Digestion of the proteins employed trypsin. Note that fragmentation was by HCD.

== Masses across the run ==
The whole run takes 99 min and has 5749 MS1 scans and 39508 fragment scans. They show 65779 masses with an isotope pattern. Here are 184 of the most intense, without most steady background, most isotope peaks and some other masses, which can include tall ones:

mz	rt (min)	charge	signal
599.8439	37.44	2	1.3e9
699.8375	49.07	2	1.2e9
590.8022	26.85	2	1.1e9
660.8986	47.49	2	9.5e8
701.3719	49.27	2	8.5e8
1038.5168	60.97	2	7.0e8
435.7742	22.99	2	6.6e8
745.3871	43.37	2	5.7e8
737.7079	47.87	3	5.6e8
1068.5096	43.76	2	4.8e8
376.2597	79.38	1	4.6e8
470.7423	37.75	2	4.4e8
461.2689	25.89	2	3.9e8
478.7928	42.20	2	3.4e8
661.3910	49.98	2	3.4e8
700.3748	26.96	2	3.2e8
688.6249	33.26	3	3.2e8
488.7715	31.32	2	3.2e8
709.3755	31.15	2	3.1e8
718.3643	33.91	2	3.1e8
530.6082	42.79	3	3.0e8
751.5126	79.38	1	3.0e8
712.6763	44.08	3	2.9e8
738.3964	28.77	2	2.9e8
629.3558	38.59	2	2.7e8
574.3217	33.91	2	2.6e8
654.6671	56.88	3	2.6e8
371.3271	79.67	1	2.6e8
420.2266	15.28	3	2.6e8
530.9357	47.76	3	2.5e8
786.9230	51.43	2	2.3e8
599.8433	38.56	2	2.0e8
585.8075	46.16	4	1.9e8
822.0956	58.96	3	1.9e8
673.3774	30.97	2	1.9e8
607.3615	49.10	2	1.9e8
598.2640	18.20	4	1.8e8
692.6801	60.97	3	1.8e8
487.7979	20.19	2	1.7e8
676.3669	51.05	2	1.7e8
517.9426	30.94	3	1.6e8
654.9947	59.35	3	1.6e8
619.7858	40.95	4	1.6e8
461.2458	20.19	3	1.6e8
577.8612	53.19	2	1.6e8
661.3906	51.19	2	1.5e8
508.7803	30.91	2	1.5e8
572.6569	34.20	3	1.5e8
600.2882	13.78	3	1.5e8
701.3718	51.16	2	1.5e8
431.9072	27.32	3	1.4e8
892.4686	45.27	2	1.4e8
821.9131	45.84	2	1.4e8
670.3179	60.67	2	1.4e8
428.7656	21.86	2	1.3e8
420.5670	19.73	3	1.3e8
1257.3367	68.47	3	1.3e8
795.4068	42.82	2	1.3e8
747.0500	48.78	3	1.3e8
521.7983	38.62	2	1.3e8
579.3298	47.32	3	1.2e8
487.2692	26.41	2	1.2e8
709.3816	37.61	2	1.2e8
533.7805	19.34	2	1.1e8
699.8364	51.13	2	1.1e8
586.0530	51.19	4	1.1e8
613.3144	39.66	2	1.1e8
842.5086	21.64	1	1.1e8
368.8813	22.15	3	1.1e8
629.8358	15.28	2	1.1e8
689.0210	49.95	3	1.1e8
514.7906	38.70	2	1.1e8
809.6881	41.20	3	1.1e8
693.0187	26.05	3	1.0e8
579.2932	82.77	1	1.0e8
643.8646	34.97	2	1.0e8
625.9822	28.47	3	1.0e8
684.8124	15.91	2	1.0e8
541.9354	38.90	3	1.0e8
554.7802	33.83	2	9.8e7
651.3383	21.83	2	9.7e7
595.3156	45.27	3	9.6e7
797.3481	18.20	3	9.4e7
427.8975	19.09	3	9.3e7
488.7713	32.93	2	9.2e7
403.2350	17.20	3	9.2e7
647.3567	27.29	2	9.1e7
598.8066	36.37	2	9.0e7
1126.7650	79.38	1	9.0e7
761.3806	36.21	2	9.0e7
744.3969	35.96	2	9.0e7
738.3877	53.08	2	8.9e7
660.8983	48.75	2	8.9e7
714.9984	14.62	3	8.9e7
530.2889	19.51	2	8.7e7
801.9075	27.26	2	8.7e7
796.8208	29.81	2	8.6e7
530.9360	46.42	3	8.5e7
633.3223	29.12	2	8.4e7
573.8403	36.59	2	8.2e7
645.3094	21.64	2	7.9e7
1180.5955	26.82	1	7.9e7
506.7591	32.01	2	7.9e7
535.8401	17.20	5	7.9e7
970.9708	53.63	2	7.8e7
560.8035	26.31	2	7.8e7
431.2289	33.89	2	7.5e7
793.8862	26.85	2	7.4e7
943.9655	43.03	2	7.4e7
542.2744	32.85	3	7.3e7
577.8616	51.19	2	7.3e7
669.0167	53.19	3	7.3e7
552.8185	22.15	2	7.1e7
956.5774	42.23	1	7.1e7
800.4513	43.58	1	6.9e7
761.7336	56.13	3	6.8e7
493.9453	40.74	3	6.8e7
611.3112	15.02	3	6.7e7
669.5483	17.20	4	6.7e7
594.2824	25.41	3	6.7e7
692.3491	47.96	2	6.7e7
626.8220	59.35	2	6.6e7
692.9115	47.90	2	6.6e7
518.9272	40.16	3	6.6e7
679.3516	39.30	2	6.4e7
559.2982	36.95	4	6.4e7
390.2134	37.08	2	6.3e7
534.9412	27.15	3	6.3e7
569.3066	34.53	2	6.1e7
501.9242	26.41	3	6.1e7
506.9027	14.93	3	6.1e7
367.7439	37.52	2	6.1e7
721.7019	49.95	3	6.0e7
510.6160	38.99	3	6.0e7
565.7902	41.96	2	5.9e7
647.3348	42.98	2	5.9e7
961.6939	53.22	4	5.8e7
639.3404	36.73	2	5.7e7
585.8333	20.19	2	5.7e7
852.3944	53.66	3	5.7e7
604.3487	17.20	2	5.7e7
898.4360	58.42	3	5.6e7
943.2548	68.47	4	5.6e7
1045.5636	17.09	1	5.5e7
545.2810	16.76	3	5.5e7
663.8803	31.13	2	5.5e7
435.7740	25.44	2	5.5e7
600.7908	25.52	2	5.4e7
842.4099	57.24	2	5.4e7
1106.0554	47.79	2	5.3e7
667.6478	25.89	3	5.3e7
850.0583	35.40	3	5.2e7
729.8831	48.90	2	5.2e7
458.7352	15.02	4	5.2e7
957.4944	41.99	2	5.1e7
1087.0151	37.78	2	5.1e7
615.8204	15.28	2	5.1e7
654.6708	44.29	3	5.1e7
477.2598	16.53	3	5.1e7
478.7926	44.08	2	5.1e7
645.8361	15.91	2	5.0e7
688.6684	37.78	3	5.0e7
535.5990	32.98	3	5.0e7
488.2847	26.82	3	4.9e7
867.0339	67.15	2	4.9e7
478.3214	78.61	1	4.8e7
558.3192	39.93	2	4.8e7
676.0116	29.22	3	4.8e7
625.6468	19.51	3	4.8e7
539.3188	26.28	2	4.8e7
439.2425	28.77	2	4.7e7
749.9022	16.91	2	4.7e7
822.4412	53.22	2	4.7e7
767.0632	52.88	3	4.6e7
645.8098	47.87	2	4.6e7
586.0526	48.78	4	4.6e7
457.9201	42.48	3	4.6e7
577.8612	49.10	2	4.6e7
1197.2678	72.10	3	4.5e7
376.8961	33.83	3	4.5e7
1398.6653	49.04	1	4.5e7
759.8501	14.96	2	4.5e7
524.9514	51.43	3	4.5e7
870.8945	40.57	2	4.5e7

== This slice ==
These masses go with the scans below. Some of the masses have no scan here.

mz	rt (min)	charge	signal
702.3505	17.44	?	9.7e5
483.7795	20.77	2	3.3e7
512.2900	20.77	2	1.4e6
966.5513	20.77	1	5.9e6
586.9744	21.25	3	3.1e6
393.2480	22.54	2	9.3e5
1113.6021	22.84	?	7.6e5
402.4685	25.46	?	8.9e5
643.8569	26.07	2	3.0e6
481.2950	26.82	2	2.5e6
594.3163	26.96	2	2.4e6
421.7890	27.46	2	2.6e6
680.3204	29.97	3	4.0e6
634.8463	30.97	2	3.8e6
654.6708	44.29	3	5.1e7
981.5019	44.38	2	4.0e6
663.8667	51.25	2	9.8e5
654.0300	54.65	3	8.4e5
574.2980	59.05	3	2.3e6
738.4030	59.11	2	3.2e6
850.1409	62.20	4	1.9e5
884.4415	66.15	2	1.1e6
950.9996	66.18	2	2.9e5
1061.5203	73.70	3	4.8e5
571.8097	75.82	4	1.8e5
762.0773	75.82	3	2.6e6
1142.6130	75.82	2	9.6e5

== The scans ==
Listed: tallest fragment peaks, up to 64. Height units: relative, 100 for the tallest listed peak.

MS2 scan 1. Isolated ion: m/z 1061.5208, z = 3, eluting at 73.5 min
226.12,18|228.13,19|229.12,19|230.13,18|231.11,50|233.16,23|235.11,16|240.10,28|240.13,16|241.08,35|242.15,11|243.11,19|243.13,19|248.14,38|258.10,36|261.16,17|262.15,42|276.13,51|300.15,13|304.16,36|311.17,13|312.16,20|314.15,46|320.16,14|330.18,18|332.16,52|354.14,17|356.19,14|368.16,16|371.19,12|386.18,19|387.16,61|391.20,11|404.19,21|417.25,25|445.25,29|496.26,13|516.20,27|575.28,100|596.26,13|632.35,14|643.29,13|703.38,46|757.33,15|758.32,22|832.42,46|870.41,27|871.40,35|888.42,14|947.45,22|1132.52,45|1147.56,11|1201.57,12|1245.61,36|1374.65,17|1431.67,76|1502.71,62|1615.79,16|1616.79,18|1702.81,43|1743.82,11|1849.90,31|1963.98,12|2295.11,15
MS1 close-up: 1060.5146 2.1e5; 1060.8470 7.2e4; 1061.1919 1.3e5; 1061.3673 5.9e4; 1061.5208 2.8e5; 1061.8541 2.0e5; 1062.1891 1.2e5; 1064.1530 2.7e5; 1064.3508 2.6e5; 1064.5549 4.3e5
Fragment matches:
228.13 → int. NL
233.16 → int. FL-CO
235.11 → int. SF
242.15 → int. LAG
243.11 → int. QN
243.13 → int. EL
248.14 → a2
261.16 → int. FL
262.15 → y2
276.13 → b2
300.15 → int. GEL
314.15 → int. PSF-H2O
332.16 → int. PSF
356.19 → int. QNL
371.19 → int. LAGE
386.18 → b3-H2O
387.16 → b3-NH3
391.20 → y3
404.19 → b3
445.25 → int. LPSF
516.20 → b4-NH3
575.28 → y5
643.29 → b5-H2O
703.38 → y6
757.33 → b6-H2O
758.32 → b6-NH3
832.42 → y7
870.41 → b7-H2O
871.40 → b7-NH3
888.42 → b7
947.45 → y8
1132.52 → y10
1147.56 → y21++
1201.57 → b10-H2O
1245.61 → y11
1374.65 → y12
1431.67 → y13
1502.71 → y14
1615.79 → y15
1616.79 → y15 isotope
1702.81 → y16
1849.90 → y17
Top candidate: QFQEQNLPSFLFSLAGELANDEKPSESR as its M+1 isotope
Posterior probability: 99%

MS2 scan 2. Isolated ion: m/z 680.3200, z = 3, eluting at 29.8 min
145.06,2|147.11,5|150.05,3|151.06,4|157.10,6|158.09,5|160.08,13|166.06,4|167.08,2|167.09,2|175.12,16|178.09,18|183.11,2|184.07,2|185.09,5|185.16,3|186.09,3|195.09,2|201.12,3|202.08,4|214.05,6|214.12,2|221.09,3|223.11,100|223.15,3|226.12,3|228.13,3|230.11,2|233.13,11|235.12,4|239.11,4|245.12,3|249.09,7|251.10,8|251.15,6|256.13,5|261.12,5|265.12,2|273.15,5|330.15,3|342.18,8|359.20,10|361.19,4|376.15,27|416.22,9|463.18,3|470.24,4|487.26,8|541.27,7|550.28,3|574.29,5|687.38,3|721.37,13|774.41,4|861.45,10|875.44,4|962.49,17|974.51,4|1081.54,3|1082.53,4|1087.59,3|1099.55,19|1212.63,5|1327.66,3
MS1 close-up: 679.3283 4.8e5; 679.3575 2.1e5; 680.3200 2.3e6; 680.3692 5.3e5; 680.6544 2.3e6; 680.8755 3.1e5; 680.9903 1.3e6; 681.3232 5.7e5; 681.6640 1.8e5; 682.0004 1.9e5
Fragment matches:
145.06 → int. GS
157.10 → int. SP-CO
158.09 → y1-NH3
167.08 → int. SP-H2O
175.12 → y1
183.11 → int. SL-H2O
184.07 → int. GGS-H2O
185.09 → int. SP
201.12 → int. SL
202.08 → int. GGS
221.09 → int. YG
223.11 → a2
223.15 → int. IH-CO
226.12 → int. QP
233.13 → int. PY-CO
239.11 → int. HT
245.12 → y2-NH3
251.10 → b2
251.15 → int. IH
261.12 → int. PY
342.18 → y3-NH3
359.20 → y3
376.15 → int. PYD
463.18 → int. SPYD
470.24 → y4-NH3
487.26 → y4
541.27 → y10-H2O++
550.28 → y10++
574.29 → y5
687.38 → y6
774.41 → y7
861.45 → y8
962.49 → y9
1081.54 → y10-H2O
1082.53 → y10-NH3
1099.55 → y10
1212.63 → y11
1327.66 → y12
Top candidate: SYGGSPYDIHTSSLSQPSR
Posterior probability: 99%

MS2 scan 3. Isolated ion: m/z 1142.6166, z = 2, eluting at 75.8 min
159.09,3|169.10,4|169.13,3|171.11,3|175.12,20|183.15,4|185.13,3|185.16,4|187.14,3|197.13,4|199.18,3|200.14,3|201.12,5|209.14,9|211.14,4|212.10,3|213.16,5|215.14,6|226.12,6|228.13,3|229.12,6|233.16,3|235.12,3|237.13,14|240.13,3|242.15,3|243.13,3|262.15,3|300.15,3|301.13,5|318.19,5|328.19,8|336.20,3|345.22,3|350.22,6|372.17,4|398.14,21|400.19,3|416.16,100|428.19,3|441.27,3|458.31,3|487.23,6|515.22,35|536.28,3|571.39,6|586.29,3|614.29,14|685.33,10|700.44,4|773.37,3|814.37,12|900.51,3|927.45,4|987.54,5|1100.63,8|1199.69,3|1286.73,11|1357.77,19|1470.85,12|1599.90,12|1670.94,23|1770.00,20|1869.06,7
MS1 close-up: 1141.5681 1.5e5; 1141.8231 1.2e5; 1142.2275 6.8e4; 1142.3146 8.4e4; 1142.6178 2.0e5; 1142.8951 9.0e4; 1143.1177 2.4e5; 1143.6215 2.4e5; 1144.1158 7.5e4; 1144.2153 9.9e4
Fragment matches:
171.11 → int. VA
175.12 → y1
185.13 → int. IA
185.16 → int. VL-CO
201.12 → int. LS
209.14 → int. HV-CO
213.16 → int. VL
215.14 → int. EI-CO
237.13 → int. HV
243.13 → int. EI
300.15 → int. VAE
301.13 → int. YH
336.20 → int. HVV
345.22 → y3
398.14 → b3-H2O
400.19 → int. YHV
416.16 → b3
458.31 → y4
487.23 → a4
515.22 → b4
571.39 → y5
614.29 → b5
685.33 → b6
700.44 → y6
814.37 → b7
900.51 → y8
927.45 → b8
987.54 → y9
1100.63 → y10
1199.69 → y11
1286.73 → y12
1357.77 → y13
1470.85 → y14
1599.90 → y15
1670.94 → y16
1770.00 → y17
1869.06 → y18
Top candidate: DYHVVAEIASVLSAEELLAVR
Posterior probability: 99%

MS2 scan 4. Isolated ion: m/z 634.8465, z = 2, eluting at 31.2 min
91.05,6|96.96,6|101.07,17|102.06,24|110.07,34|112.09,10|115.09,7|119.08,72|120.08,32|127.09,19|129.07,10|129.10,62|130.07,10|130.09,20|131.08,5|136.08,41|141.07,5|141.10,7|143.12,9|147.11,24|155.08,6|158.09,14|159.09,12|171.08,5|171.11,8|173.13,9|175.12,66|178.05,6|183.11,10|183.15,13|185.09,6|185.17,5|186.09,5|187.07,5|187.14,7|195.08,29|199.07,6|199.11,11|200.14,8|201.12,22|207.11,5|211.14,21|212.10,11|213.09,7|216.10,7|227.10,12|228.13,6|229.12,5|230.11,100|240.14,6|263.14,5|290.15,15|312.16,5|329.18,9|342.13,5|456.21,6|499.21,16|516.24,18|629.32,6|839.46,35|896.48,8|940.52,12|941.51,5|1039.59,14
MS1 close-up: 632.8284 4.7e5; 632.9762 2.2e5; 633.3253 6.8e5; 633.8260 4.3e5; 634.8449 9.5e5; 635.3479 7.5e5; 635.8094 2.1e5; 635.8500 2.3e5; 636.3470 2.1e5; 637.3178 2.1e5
Fragment matches:
101.07 → Imm-Q
102.06 → Imm-E
112.09 → Imm-R-NH3
158.09 → y1-NH3
175.12 → y1
212.10 → b2-H2O
213.09 → b2-NH3
230.11 → b2
290.15 → y2
312.16 → b3-NH3
329.18 → b3
342.13 → int. PED
499.21 → y4-NH3
516.24 → y4
629.32 → y5
839.46 → y7
940.52 → y8
1039.59 → y9
Top candidate: TQVTPLLPEDR
Posterior probability: 99%

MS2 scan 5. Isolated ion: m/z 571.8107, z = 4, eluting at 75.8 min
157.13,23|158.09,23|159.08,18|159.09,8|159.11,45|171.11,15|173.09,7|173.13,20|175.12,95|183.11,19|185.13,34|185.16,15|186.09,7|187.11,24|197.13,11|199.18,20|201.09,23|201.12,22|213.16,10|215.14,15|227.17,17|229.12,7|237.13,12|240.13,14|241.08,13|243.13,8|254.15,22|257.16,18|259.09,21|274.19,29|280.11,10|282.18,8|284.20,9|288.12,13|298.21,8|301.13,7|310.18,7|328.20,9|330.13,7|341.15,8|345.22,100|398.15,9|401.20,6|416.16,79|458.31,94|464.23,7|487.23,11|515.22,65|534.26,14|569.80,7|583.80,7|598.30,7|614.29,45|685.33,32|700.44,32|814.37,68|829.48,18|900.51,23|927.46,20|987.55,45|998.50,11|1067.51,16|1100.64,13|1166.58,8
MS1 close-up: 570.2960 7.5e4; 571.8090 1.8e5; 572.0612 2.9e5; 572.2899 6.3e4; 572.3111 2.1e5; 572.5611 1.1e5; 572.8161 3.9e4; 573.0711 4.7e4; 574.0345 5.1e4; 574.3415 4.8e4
Same neutral mass as scan 3, at another charge and at about the same time. Recurring here: that scan's b7, b8, y1, y3, y4, y6, y8 and y9.
Fragment matches:
157.13 → int. IA-CO
158.09 → y1-NH3
159.08 → int. AS
159.11 → int. SV-CO
171.11 → int. VA
173.09 → int. AE-CO
173.13 → int. LS-CO
175.12 → y1
183.11 → int. LS-H2O
185.13 → int. IA
185.16 → int. VL-CO
187.11 → int. SV
199.18 → int. LL-CO
201.09 → int. AE
201.12 → int. LS
213.16 → int. VL
215.14 → int. EI-CO
227.17 → int. LL
237.13 → int. HV
241.08 → int. EE-H2O
243.13 → int. EI
257.16 → y2-NH3
259.09 → int. EE
274.19 → y2
284.20 → int. LAV
288.12 → int. SAE
298.21 → int. LLA
301.13 → int. YH
328.20 → y3-NH3
330.13 → int. AEE
345.22 → y3
398.15 → b3-H2O
401.20 → int. EIAS
416.16 → b3
458.31 → y4
464.23 → b8++
487.23 → a4
515.22 → b4
534.26 → b10-H2O++
583.80 → b11-H2O++
614.29 → b5
685.33 → b6
700.44 → y6
814.37 → b7
829.48 → y7
900.51 → y8
927.46 → b8
987.55 → y9
998.50 → b9
1067.51 → b10-H2O
1166.58 → b11-H2O
Top candidate: DYHVVAEIASVLSAEELLAVR
Posterior probability: 99%

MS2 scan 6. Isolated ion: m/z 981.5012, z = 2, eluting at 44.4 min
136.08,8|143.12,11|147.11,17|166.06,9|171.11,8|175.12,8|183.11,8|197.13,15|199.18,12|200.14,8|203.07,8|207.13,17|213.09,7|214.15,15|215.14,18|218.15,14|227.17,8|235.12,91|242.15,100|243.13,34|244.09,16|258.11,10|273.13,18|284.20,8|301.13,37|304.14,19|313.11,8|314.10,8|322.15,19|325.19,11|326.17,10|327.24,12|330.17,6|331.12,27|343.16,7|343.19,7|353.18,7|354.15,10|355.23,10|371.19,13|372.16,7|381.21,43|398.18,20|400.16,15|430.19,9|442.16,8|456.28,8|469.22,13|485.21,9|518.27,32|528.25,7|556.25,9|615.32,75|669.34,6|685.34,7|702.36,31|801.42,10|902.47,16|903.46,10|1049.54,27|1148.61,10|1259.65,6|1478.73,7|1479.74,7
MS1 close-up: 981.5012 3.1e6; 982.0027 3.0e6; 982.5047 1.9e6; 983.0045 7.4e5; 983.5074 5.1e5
Fragment matches:
136.08 → Imm-Y
147.11 → y1
200.14 → y2-H2O
214.15 → a3
218.15 → y2
242.15 → b3
284.20 → int. GIL
304.14 → int. SPH-H2O
313.11 → int. SDQ-H2O
322.15 → int. SPH
327.24 → a4
330.17 → int. LES
331.12 → int. SDQ
343.16 → int. DQV
355.23 → b4
372.16 → int. HYA
381.21 → y3
398.18 → int. PHY
469.22 → int. PHYA
485.21 → int. SPHY
518.27 → y4
615.32 → y5
685.34 → y6-NH3
702.36 → y6
801.42 → y7
902.47 → y8
1049.54 → y9
1148.61 → y10
1259.65 → y11-NH3
1478.73 → y13
1479.74 → y13 isotope
Top candidate: AGILESDQVFTVSPHYAK
Posterior probability: 99%

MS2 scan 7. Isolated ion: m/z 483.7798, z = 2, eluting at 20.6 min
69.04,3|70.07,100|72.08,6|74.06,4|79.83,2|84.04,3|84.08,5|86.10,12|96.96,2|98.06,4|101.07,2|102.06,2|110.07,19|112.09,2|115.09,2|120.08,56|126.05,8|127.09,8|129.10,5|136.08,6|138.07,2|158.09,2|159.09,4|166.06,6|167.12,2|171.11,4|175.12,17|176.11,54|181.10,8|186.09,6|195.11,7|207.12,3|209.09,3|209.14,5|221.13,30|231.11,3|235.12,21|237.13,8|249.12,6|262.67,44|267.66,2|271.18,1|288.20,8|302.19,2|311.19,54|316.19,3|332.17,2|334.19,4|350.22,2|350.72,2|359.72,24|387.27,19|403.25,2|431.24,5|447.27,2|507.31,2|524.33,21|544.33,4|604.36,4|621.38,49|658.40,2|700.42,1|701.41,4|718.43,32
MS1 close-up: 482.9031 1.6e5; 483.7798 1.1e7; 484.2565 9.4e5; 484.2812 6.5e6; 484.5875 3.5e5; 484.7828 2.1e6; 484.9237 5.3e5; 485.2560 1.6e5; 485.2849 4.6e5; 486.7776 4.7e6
Fragment matches:
70.07 → Imm-P
72.08 → Imm-V
74.06 → Imm-T
86.10 → Imm-L/I
110.07 → Imm-H
112.09 → Imm-R-NH3
120.08 → Imm-F
158.09 → y1-NH3
167.12 → int. PP-CO
175.12 → y1
195.11 → int. PP
207.12 → int. PH-CO
209.14 → int. HV-CO
221.13 → a2
231.11 → b2-H2O
235.12 → int. PH
237.13 → int. HV
249.12 → b2
262.67 → y4++
271.18 → y2-NH3
288.20 → y2
311.19 → y5++
332.17 → int. PPH
334.19 → int. PHV
350.22 → int. HVI
359.72 → y6++
387.27 → y3
431.24 → int. PPHV
447.27 → int. PHVI
507.31 → y4-NH3
524.33 → y4
544.33 → int. PPHVI
604.36 → y5-NH3
621.38 → y5
701.41 → y6-NH3
718.43 → y6
Top candidate: FTPPHVIR
Posterior probability: 99%

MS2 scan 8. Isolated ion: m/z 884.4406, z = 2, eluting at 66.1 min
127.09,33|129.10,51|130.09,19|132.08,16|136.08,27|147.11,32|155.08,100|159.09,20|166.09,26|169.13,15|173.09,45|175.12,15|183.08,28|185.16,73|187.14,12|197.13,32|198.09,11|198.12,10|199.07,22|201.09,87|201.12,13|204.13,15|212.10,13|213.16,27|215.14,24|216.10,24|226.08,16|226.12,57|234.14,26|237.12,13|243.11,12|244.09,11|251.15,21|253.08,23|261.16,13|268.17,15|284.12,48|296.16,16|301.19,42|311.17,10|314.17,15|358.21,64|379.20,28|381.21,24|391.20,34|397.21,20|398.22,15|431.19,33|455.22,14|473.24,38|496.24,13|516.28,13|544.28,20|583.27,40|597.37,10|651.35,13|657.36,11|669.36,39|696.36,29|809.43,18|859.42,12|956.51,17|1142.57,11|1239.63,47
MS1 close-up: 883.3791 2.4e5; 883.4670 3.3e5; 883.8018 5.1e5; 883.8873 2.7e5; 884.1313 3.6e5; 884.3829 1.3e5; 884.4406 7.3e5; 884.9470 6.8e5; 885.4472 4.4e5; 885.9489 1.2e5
Fragment matches:
129.10 → y1-H2O
130.09 → y1-NH3
147.11 → y1
173.09 → a2
183.08 → b2-H2O
201.09 → b2
234.14 → y2
284.12 → int. PGE
296.16 → b3-H2O
314.17 → b3
381.21 → y3
397.21 → b4-H2O
431.19 → int. PGEF
496.24 → y4
544.28 → int. PGEFL
583.27 → y5
657.36 → int. PGEFLL
696.36 → y6
956.51 → y8
1142.57 → y10
1239.63 → y11
Top candidate: EALTNPGEFLLSDFSK
Posterior probability: 99%

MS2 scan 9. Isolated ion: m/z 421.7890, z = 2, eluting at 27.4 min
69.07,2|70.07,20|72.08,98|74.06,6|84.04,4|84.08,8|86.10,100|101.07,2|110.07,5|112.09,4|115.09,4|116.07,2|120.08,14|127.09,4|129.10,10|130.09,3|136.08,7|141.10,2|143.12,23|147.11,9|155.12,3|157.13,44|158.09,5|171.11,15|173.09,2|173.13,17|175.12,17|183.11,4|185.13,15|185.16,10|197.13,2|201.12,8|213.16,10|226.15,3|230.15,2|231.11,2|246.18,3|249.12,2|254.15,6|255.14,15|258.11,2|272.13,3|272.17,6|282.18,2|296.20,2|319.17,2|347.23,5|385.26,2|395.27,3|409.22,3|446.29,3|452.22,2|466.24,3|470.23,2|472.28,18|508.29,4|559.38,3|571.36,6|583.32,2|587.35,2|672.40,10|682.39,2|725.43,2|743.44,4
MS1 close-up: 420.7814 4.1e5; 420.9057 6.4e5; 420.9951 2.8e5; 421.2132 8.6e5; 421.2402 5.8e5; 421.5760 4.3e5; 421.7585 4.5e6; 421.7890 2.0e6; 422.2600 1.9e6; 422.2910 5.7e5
Fragment matches:
72.08 → Imm-V
74.06 → Imm-T
84.08 → Imm-K-NH3
86.10 → Imm-L/I
129.10 → y1-H2O
130.09 → y1-NH3
147.11 → y1
157.13 → a2
173.13 → int. VT-CO
183.11 → int. VT-H2O
185.13 → b2
185.16 → int. IV-CO
201.12 → int. VT
213.16 → int. IV
246.18 → y2
347.23 → y3
446.29 → y4
559.38 → y5
Top candidate: AIVIVTVK
Posterior probability: 99%

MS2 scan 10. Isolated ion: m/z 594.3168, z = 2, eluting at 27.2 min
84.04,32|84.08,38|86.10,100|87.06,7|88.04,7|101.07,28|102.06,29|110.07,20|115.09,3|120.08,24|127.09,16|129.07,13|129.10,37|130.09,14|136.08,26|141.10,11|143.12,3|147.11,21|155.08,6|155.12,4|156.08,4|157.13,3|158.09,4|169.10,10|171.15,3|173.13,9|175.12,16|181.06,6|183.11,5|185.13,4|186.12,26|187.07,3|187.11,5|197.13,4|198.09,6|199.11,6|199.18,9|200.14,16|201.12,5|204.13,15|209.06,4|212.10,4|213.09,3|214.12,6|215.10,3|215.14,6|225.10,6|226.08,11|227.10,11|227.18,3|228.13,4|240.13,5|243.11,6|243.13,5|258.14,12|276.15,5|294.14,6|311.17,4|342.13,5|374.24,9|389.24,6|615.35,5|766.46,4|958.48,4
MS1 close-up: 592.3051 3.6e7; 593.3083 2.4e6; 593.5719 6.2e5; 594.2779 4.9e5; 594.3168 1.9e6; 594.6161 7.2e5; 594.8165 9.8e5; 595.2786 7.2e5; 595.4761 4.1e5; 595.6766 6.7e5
Fragment matches:
84.04 → Imm-E-H2O
84.08 → Imm-K-NH3
86.10 → Imm-L/I
87.06 → Imm-N
101.07 → a1
102.06 → Imm-E
129.10 → y1-H2O
130.09 → y1-NH3
147.11 → y1
186.12 → y2-H2O
187.11 → y2-NH3
204.13 → y2
225.10 → b2-H2O
226.08 → b2-NH3
228.13 → int. GIG
240.13 → int. TVG-H2O
243.11 → b2
258.14 → int. TVG
374.24 → y4
Top candidate: QNIEETVGIGK
Posterior probability: 90%

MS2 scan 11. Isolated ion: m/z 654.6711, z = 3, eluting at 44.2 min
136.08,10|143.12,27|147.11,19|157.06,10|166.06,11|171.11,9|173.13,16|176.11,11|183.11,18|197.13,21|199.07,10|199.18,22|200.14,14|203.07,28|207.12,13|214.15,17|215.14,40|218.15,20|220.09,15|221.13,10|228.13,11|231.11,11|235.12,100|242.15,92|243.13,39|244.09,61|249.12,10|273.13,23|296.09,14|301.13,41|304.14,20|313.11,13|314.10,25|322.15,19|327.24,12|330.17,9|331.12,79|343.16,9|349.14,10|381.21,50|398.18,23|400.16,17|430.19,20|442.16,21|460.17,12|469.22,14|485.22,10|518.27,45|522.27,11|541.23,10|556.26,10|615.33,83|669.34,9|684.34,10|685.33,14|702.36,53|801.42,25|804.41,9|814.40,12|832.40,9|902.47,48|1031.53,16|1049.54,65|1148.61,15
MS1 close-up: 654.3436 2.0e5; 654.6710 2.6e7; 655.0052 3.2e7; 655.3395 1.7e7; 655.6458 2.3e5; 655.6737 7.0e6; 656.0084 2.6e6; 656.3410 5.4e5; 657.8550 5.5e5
Same neutral mass as scan 6, in a different charge state and at about the same time. Shared peaks include that scan's y3, y4, y5, y6, y7, y8, y9 and y10.
Fragment matches:
136.08 → Imm-Y
147.11 → y1
200.14 → y2-H2O
214.15 → a3
218.15 → y2
242.15 → b3
304.14 → int. SPH-H2O
313.11 → int. SDQ-H2O
322.15 → int. SPH
331.12 → int. SDQ
343.16 → int. DQV
381.21 → y3
398.18 → int. PHY
430.19 → int. SDQV
460.17 → int. ESDQ
469.22 → int. PHYA
485.22 → int. SPHY
518.27 → y4
615.33 → y5
684.34 → y6-H2O
685.33 → y6-NH3
702.36 → y6
801.42 → y7
814.40 → b8
902.47 → y8
1031.53 → y9-H2O
1049.54 → y9
1148.61 → y10
Top candidate: AGILESDQVFTVSPHYAK
Posterior probability: 99%

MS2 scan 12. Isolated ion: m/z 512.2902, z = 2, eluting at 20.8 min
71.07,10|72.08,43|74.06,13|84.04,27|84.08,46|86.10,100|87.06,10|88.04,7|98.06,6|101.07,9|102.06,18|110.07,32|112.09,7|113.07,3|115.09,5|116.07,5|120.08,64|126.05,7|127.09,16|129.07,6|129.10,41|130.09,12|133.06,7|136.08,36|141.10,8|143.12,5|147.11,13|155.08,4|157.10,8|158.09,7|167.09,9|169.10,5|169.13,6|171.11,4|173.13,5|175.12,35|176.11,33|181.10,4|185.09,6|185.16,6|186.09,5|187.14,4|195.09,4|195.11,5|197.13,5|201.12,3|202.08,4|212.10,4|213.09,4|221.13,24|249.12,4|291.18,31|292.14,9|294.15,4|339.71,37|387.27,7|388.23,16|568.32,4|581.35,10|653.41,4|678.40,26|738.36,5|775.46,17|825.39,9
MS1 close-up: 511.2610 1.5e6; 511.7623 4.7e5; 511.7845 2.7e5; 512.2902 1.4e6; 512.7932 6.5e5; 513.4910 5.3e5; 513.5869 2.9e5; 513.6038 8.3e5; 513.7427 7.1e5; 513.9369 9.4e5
Relative to scan 7, the neutral mass is about 57.02 Da heavier. Recurring here: scan 7's b2, y1 and y3. Shifted by that mass, divided by the ion's charge: scan 7's y4 to 581.35, y4++ to 291.18, y5 to 678.40, y5++ to 339.71, y6 to 775.46.
Fragment matches:
72.08 → Imm-V
74.06 → Imm-T
86.10 → Imm-L/I
110.07 → Imm-H
112.09 → Imm-R-NH3
120.08 → Imm-F
158.09 → y1-NH3
175.12 → y1
195.11 → int. PP
221.13 → a2
249.12 → b2
291.18 → y4++
292.14 → int. PH(cam)
294.15 → int. H(cam)V
339.71 → y5++
387.27 → y3
388.23 → y6++
581.35 → y4
678.40 → y5
775.46 → y6
Top candidate: FTPPH(cam)VIR
Posterior probability: 90%

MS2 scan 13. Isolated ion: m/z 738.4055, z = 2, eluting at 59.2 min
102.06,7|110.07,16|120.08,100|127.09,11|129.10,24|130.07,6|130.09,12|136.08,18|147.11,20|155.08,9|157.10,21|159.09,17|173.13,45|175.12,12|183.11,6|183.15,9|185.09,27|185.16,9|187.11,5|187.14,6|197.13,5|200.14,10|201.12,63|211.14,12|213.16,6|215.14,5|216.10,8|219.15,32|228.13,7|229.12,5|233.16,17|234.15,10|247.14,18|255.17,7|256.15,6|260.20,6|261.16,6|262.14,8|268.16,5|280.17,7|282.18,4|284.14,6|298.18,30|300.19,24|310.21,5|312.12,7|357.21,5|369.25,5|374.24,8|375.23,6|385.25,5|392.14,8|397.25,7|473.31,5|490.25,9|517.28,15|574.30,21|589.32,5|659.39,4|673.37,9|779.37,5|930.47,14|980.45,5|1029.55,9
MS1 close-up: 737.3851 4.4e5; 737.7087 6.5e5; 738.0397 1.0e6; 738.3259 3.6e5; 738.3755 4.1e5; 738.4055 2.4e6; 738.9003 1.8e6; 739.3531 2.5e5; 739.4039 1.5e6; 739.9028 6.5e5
Fragment matches:
102.06 → Imm-E
120.08 → Imm-F
127.09 → int. GP-CO
129.10 → y1-H2O
130.09 → y1-NH3
147.11 → y1
155.08 → int. GP
157.10 → int. VG
159.09 → Imm-W
173.13 → a2
183.11 → b2-H2O
185.16 → int. LV-CO
201.12 → b2
213.16 → int. LV
219.15 → int. VF-CO
228.13 → int. VGA
229.12 → int. EV
234.15 → y2
247.14 → int. VF
256.15 → int. PW-CO
282.18 → b3-H2O
284.14 → int. PW
300.19 → b3
517.28 → y4
574.30 → y5
673.37 → y6
930.47 → y9
Top candidate: SLVFVGAEVGPWSK
Posterior probability: 90%

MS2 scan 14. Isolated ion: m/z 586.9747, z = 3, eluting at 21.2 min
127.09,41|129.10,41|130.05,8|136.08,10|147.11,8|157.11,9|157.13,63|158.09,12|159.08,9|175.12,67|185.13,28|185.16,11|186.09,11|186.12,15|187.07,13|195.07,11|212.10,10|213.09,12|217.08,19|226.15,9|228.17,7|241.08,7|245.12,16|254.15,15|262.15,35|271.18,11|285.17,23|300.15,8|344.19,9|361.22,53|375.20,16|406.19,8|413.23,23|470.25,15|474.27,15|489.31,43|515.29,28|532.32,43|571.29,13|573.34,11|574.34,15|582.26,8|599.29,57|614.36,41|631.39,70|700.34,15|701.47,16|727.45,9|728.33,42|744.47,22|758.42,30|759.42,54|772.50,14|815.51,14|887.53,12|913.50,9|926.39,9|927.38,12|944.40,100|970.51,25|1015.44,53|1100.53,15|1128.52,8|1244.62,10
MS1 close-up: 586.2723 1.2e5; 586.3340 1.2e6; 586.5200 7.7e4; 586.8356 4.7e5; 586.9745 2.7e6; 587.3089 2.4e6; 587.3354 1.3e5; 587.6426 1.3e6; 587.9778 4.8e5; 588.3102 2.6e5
Fragment matches:
157.11 → y1-H2O
157.13 → int. AI-CO
158.09 → y1-NH3
159.08 → int. GE-CO
175.12 → y1
185.13 → int. AI
186.09 → int. QG
187.07 → int. GE
217.08 → int. TD
245.12 → y2-NH3
262.15 → y2
271.18 → int. VK(carb)
285.17 → b2
300.15 → b5++
344.19 → y3-NH3
361.22 → y3
406.19 → b7-H2O++
413.23 → b3
470.25 → b4
515.29 → y4-NH3
532.32 → y4
582.26 → b5-NH3
599.29 → b5
614.36 → y5-NH3
631.39 → y5
700.34 → a6
727.45 → y6-NH3
728.33 → b6
744.47 → y6
815.51 → y7
913.50 → y8-NH3
926.39 → b8-H2O
927.38 → b8-NH3
944.40 → b8
1015.44 → b9
1100.53 → a10
1128.52 → b10
Top candidate: RQQGEETDAIVK(carb)VSR
Posterior probability: 90%

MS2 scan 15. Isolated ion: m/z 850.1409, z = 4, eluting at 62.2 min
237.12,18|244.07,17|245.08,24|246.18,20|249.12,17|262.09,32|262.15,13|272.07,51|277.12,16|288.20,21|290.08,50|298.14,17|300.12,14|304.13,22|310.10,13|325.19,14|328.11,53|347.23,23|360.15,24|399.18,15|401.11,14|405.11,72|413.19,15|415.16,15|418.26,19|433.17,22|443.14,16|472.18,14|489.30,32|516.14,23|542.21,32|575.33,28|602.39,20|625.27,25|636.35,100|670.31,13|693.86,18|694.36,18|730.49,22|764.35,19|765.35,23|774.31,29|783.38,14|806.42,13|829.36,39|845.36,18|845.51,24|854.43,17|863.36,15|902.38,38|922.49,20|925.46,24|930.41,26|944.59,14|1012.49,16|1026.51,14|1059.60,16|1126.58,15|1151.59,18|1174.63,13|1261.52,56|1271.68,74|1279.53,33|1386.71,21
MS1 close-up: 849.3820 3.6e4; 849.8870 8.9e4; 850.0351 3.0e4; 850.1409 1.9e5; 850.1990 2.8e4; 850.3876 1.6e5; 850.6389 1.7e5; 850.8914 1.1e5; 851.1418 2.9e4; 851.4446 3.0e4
Fragment matches:
246.18 → y2
328.11 → int. DPD
347.23 → y3
405.11 → int. C(cam)ED
413.19 → int. GFHA
418.26 → y4
433.17 → b4-H2O
443.14 → int. DPDD
489.30 → y5
542.21 → int. PDDVD
602.39 → y6
636.35 → y12++
670.31 → int. PDDVDK
693.86 → y13++
694.36 → y13++ isotope
730.49 → y7
774.31 → b7-H2O
845.36 → b8-H2O
845.51 → y8
863.36 → b8
902.38 → b9-H2O
944.59 → y9
1059.60 → y10
1174.63 → y11
1261.52 → b12-NH3
1271.68 → y12
1386.71 → y13
Top candidate: EGYTGFHAGPFNVMC(cam)EDVDPDDVDKLAATVK
Posterior probability: 85%

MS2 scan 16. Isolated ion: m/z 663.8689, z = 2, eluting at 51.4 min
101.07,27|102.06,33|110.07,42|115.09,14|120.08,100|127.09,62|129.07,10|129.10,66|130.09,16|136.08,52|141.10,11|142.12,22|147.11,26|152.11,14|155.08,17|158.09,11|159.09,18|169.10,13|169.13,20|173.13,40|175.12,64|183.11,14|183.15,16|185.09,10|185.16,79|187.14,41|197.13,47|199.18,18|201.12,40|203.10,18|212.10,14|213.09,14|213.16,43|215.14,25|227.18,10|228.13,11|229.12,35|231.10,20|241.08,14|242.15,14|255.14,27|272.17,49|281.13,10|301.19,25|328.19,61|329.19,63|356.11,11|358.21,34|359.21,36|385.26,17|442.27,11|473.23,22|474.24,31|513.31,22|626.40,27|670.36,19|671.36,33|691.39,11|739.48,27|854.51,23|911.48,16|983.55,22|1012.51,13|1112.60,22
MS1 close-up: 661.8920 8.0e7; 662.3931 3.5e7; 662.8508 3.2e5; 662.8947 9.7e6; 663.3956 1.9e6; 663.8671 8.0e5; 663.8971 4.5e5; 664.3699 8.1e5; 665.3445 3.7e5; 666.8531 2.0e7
Fragment matches:
101.07 → Imm-Q
102.06 → Imm-E
158.09 → y1-NH3
175.12 → y1
187.14 → a2
197.13 → b2-H2O
215.14 → b2
255.14 → y2-NH3
272.17 → y2
385.26 → y3
513.31 → y4
626.40 → y5
739.48 → y6
854.51 → y7
983.55 → y8
1112.60 → y9
Top candidate: LTEEDLLQIPR
Posterior probability: 50%
Other possibilities: ITEEDLLQIPR (50%)
Mass alone cannot separate the I and L versions.

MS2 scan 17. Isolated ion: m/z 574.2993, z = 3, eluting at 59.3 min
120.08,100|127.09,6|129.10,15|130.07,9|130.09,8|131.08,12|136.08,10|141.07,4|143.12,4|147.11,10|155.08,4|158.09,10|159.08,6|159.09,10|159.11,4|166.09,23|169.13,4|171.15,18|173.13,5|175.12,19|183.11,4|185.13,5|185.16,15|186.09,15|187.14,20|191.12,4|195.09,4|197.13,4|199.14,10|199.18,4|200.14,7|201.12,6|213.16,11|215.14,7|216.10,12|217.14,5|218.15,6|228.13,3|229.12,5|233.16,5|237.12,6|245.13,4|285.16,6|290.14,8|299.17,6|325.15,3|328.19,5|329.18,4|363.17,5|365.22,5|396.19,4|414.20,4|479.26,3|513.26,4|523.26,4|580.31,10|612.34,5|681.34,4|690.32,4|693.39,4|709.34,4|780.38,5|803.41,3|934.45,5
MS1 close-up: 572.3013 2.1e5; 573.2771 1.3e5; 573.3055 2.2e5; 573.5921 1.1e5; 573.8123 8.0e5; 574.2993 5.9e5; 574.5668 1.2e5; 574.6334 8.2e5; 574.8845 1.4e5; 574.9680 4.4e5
Fragment matches:
120.08 → Imm-F
129.10 → y1-H2O
130.09 → y1-NH3
131.08 → a2
141.07 → b2-H2O
147.11 → y1
159.08 → b2
159.09 → Imm-W
183.11 → y3++
200.14 → y2-H2O
201.12 → y2-NH3
216.10 → b3
218.15 → y2
329.18 → b4
363.17 → int. TNF
365.22 → y3
479.26 → y4
523.26 → b6
580.31 → y5
681.34 → a7
693.39 → y6
709.34 → b7
780.38 → b8
Top candidate: SAGLHGWAFTLTNFAK
Posterior probability: 99%

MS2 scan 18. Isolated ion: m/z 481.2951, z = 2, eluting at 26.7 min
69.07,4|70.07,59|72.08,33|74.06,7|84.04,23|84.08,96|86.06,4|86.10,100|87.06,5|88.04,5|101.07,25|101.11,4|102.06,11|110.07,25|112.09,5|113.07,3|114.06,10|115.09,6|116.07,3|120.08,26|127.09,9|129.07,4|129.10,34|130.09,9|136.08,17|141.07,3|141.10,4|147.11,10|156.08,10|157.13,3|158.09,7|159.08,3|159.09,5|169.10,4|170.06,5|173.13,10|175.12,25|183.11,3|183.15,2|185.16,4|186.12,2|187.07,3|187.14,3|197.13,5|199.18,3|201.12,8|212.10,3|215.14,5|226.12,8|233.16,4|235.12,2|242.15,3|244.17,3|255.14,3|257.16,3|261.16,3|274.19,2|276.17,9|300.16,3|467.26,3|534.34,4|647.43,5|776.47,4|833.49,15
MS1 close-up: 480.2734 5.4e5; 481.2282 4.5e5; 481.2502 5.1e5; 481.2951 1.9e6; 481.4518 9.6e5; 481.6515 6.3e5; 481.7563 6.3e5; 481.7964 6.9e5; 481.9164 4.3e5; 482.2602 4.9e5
Fragment matches:
72.08 → Imm-V
84.04 → Imm-E-H2O
84.08 → Imm-K-NH3
86.10 → Imm-L/I
101.11 → a1
102.06 → Imm-E
112.09 → Imm-R-NH3
120.08 → Imm-F
158.09 → y1-NH3
169.10 → b2-NH3
175.12 → y1
186.12 → b2
257.16 → y2-NH3
274.19 → y2
300.16 → int. GEL
534.34 → y4
647.43 → y5
776.47 → y6
833.49 → y7
Top candidate: KGELFLVR
Posterior probability: 99%

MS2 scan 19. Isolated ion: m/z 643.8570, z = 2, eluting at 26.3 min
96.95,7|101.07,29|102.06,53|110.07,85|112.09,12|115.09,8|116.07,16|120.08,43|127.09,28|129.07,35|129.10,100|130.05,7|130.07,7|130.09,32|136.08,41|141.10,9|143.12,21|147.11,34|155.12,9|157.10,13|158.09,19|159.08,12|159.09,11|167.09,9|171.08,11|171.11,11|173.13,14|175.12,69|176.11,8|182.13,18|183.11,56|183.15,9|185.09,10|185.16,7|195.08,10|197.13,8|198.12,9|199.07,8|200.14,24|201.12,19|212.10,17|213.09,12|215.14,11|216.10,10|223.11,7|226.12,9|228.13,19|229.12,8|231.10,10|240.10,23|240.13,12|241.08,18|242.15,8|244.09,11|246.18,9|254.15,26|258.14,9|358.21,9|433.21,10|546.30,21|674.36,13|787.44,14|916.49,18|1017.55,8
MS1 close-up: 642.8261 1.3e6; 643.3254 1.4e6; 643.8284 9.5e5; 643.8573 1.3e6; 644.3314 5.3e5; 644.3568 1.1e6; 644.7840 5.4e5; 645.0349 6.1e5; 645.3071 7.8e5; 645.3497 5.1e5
Fragment matches:
101.07 → Imm-Q
102.06 → Imm-E
112.09 → Imm-R-NH3
158.09 → y1-NH3
173.13 → a2
175.12 → y1
183.11 → b2-H2O
201.12 → b2
240.13 → int. SAV-H2O
254.15 → b3-H2O
258.14 → int. SAV
358.21 → y3-NH3
546.30 → y5
674.36 → y6
787.44 → y7
916.49 → y8
Top candidate: LSAVEIQGNTVR
Posterior probability: 50%
Other possibilities: LSAVELQGNTVR (50%)
Mass alone cannot separate the I and L versions.

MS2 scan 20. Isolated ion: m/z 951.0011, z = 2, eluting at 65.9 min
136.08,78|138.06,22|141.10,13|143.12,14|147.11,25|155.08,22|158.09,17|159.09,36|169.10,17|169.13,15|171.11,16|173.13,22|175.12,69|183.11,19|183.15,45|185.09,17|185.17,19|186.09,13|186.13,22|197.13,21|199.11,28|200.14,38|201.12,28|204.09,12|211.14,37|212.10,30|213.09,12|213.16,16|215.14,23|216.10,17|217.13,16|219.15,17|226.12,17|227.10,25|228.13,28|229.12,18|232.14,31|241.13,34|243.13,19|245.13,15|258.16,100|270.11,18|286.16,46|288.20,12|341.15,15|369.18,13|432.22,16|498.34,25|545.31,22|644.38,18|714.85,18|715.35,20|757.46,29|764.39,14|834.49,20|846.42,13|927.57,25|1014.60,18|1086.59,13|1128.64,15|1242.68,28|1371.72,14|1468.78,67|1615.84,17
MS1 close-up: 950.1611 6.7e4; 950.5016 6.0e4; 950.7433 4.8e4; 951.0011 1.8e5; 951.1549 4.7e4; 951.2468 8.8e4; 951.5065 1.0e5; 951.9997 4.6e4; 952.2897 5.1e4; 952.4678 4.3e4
Fragment matches:
158.09 → y1-NH3
159.09 → Imm-W
175.12 → y1
232.14 → y2
258.16 → a2
286.16 → b2
341.15 → int. PEN
432.22 → y4
545.31 → y5
644.38 → y6
757.46 → y7
927.57 → y9
1014.60 → y10
1128.64 → y11
1242.68 → y12
1371.72 → y13
1468.78 → y14
1615.84 → y15
Top candidate: WVFPENNSGIIVLAEGR
Posterior probability: 99%

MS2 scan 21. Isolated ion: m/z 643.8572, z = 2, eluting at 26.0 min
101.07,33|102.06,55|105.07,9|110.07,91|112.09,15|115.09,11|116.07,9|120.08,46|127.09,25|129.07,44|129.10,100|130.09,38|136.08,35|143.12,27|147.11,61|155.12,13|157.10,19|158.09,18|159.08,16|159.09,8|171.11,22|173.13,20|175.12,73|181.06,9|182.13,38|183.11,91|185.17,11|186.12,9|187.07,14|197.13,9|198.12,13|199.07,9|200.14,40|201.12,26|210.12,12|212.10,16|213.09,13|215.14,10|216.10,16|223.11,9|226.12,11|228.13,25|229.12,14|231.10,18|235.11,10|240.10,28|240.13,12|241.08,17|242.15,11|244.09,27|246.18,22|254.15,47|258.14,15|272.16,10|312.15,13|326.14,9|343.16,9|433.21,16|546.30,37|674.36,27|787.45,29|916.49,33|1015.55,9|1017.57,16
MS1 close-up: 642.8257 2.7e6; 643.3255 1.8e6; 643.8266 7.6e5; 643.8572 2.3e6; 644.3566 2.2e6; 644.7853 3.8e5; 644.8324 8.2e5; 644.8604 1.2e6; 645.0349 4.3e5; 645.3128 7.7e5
Fragment matches:
101.07 → Imm-Q
102.06 → Imm-E
112.09 → Imm-R-NH3
158.09 → y1-NH3
173.13 → a2
175.12 → y1
183.11 → b2-H2O
201.12 → b2
240.13 → int. SAV-H2O
254.15 → b3-H2O
258.14 → int. SAV
272.16 → b3
546.30 → y5
674.36 → y6
787.45 → y7
916.49 → y8
1015.55 → y9
Top candidate: LSAVEIQGNTVR
Posterior probability: 50%
Other possibilities: LSAVELQGNTVR (50%)
Mass alone cannot separate the I and L versions.

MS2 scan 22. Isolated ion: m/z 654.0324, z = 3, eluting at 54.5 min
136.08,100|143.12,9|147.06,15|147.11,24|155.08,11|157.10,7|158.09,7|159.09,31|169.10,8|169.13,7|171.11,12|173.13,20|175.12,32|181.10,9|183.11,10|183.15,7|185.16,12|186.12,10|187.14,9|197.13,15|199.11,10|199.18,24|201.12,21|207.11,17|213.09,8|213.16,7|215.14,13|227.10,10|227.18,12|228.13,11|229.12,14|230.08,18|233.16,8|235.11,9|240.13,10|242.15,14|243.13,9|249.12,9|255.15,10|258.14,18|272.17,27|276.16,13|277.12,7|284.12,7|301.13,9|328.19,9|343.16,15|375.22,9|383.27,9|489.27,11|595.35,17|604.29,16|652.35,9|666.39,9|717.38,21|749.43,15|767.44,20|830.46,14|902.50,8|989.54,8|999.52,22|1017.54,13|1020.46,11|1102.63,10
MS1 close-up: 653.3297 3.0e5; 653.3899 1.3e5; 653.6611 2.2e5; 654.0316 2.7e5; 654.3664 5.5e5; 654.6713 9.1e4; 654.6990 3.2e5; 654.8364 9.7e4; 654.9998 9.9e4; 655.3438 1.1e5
Fragment matches:
136.08 → Imm-Y
147.11 → y1
199.18 → a2
227.18 → b2
258.14 → y2-H2O
276.16 → y2
284.12 → int. PDA
343.16 → int. IDN
375.22 → y3
383.27 → b3
489.27 → y4
595.35 → b5
604.29 → y5
666.39 → b6
717.38 → y6
749.43 → b7-H2O
767.44 → b7
830.46 → y7
989.54 → a9
999.52 → b9-H2O
1017.54 → b9
Top candidate: IIRPDATYSILIDNVEK
Posterior probability: 85%
Other possibilities: ILRPDATYSILIDNVEK (10%)
Mass alone cannot separate the I and L versions.

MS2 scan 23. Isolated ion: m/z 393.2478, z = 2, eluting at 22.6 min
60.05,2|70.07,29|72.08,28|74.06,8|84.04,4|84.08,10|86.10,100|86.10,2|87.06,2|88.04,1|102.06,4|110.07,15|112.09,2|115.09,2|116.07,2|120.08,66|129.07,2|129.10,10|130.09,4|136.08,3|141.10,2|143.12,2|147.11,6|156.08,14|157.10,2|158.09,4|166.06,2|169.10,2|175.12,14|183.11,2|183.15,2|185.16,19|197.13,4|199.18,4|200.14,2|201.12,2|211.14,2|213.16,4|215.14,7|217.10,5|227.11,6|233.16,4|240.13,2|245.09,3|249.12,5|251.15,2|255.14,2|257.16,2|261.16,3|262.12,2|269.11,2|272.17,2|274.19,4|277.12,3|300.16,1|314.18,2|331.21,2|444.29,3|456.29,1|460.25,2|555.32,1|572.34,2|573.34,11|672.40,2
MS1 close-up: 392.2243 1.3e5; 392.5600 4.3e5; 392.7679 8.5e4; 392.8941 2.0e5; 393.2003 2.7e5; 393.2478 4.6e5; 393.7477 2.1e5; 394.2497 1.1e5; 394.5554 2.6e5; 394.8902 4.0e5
Fragment matches:
72.08 → Imm-V
84.04 → Imm-E-H2O
86.10 → Imm-L/I
102.06 → Imm-E
112.09 → Imm-R-NH3
129.10 → int. GV-CO
157.10 → int. GV
158.09 → y1-NH3
175.12 → y1
185.16 → a2
213.16 → b2
257.16 → y2-NH3
274.19 → y2
300.16 → int. EIG
314.18 → y3-NH3
331.21 → y3
444.29 → y4
555.32 → y5-H2O
573.34 → y5
672.40 → y6
Top candidate: LVEIGVR
Posterior probability: 90%

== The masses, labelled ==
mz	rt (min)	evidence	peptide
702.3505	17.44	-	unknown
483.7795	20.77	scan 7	FTPPHVIR
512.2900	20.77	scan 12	FTPPH(cam)VIR
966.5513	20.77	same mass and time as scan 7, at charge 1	FTPPHVIR
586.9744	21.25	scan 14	RQQGEETDAIVK(carb)VSR
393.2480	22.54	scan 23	LVEIGVR
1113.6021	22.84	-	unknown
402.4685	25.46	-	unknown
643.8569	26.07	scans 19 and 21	LSAVEIQGNTVR (I or L uncertain)
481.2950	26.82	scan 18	KGELFLVR
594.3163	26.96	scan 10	QNIEETVGIGK
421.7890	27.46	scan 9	AIVIVTVK
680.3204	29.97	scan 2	SYGGSPYDIHTSSLSQPSR
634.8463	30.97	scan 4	TQVTPLLPEDR
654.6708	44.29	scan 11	AGILESDQVFTVSPHYAK
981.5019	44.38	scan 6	AGILESDQVFTVSPHYAK
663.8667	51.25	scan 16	LTEEDLLQIPR (I or L uncertain)
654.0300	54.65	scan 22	IIRPDATYSILIDNVEK
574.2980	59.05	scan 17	SAGLHGWAFTLTNFAK
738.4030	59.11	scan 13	SLVFVGAEVGPWSK
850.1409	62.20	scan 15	EGYTGFHAGPFNVMC(cam)EDVDPDDVDKLAATVK
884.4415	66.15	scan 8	EALTNPGEFLLSDFSK
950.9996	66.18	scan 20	WVFPENNSGIIVLAEGR
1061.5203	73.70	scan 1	QFQEQNLPSFLFSLAGELANDEKPSESR as its M+1 isotope
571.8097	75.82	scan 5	DYHVVAEIASVLSAEELLAVR
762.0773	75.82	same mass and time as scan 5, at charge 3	DYHVVAEIASVLSAEELLAVR
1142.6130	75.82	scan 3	DYHVVAEIASVLSAEELLAVR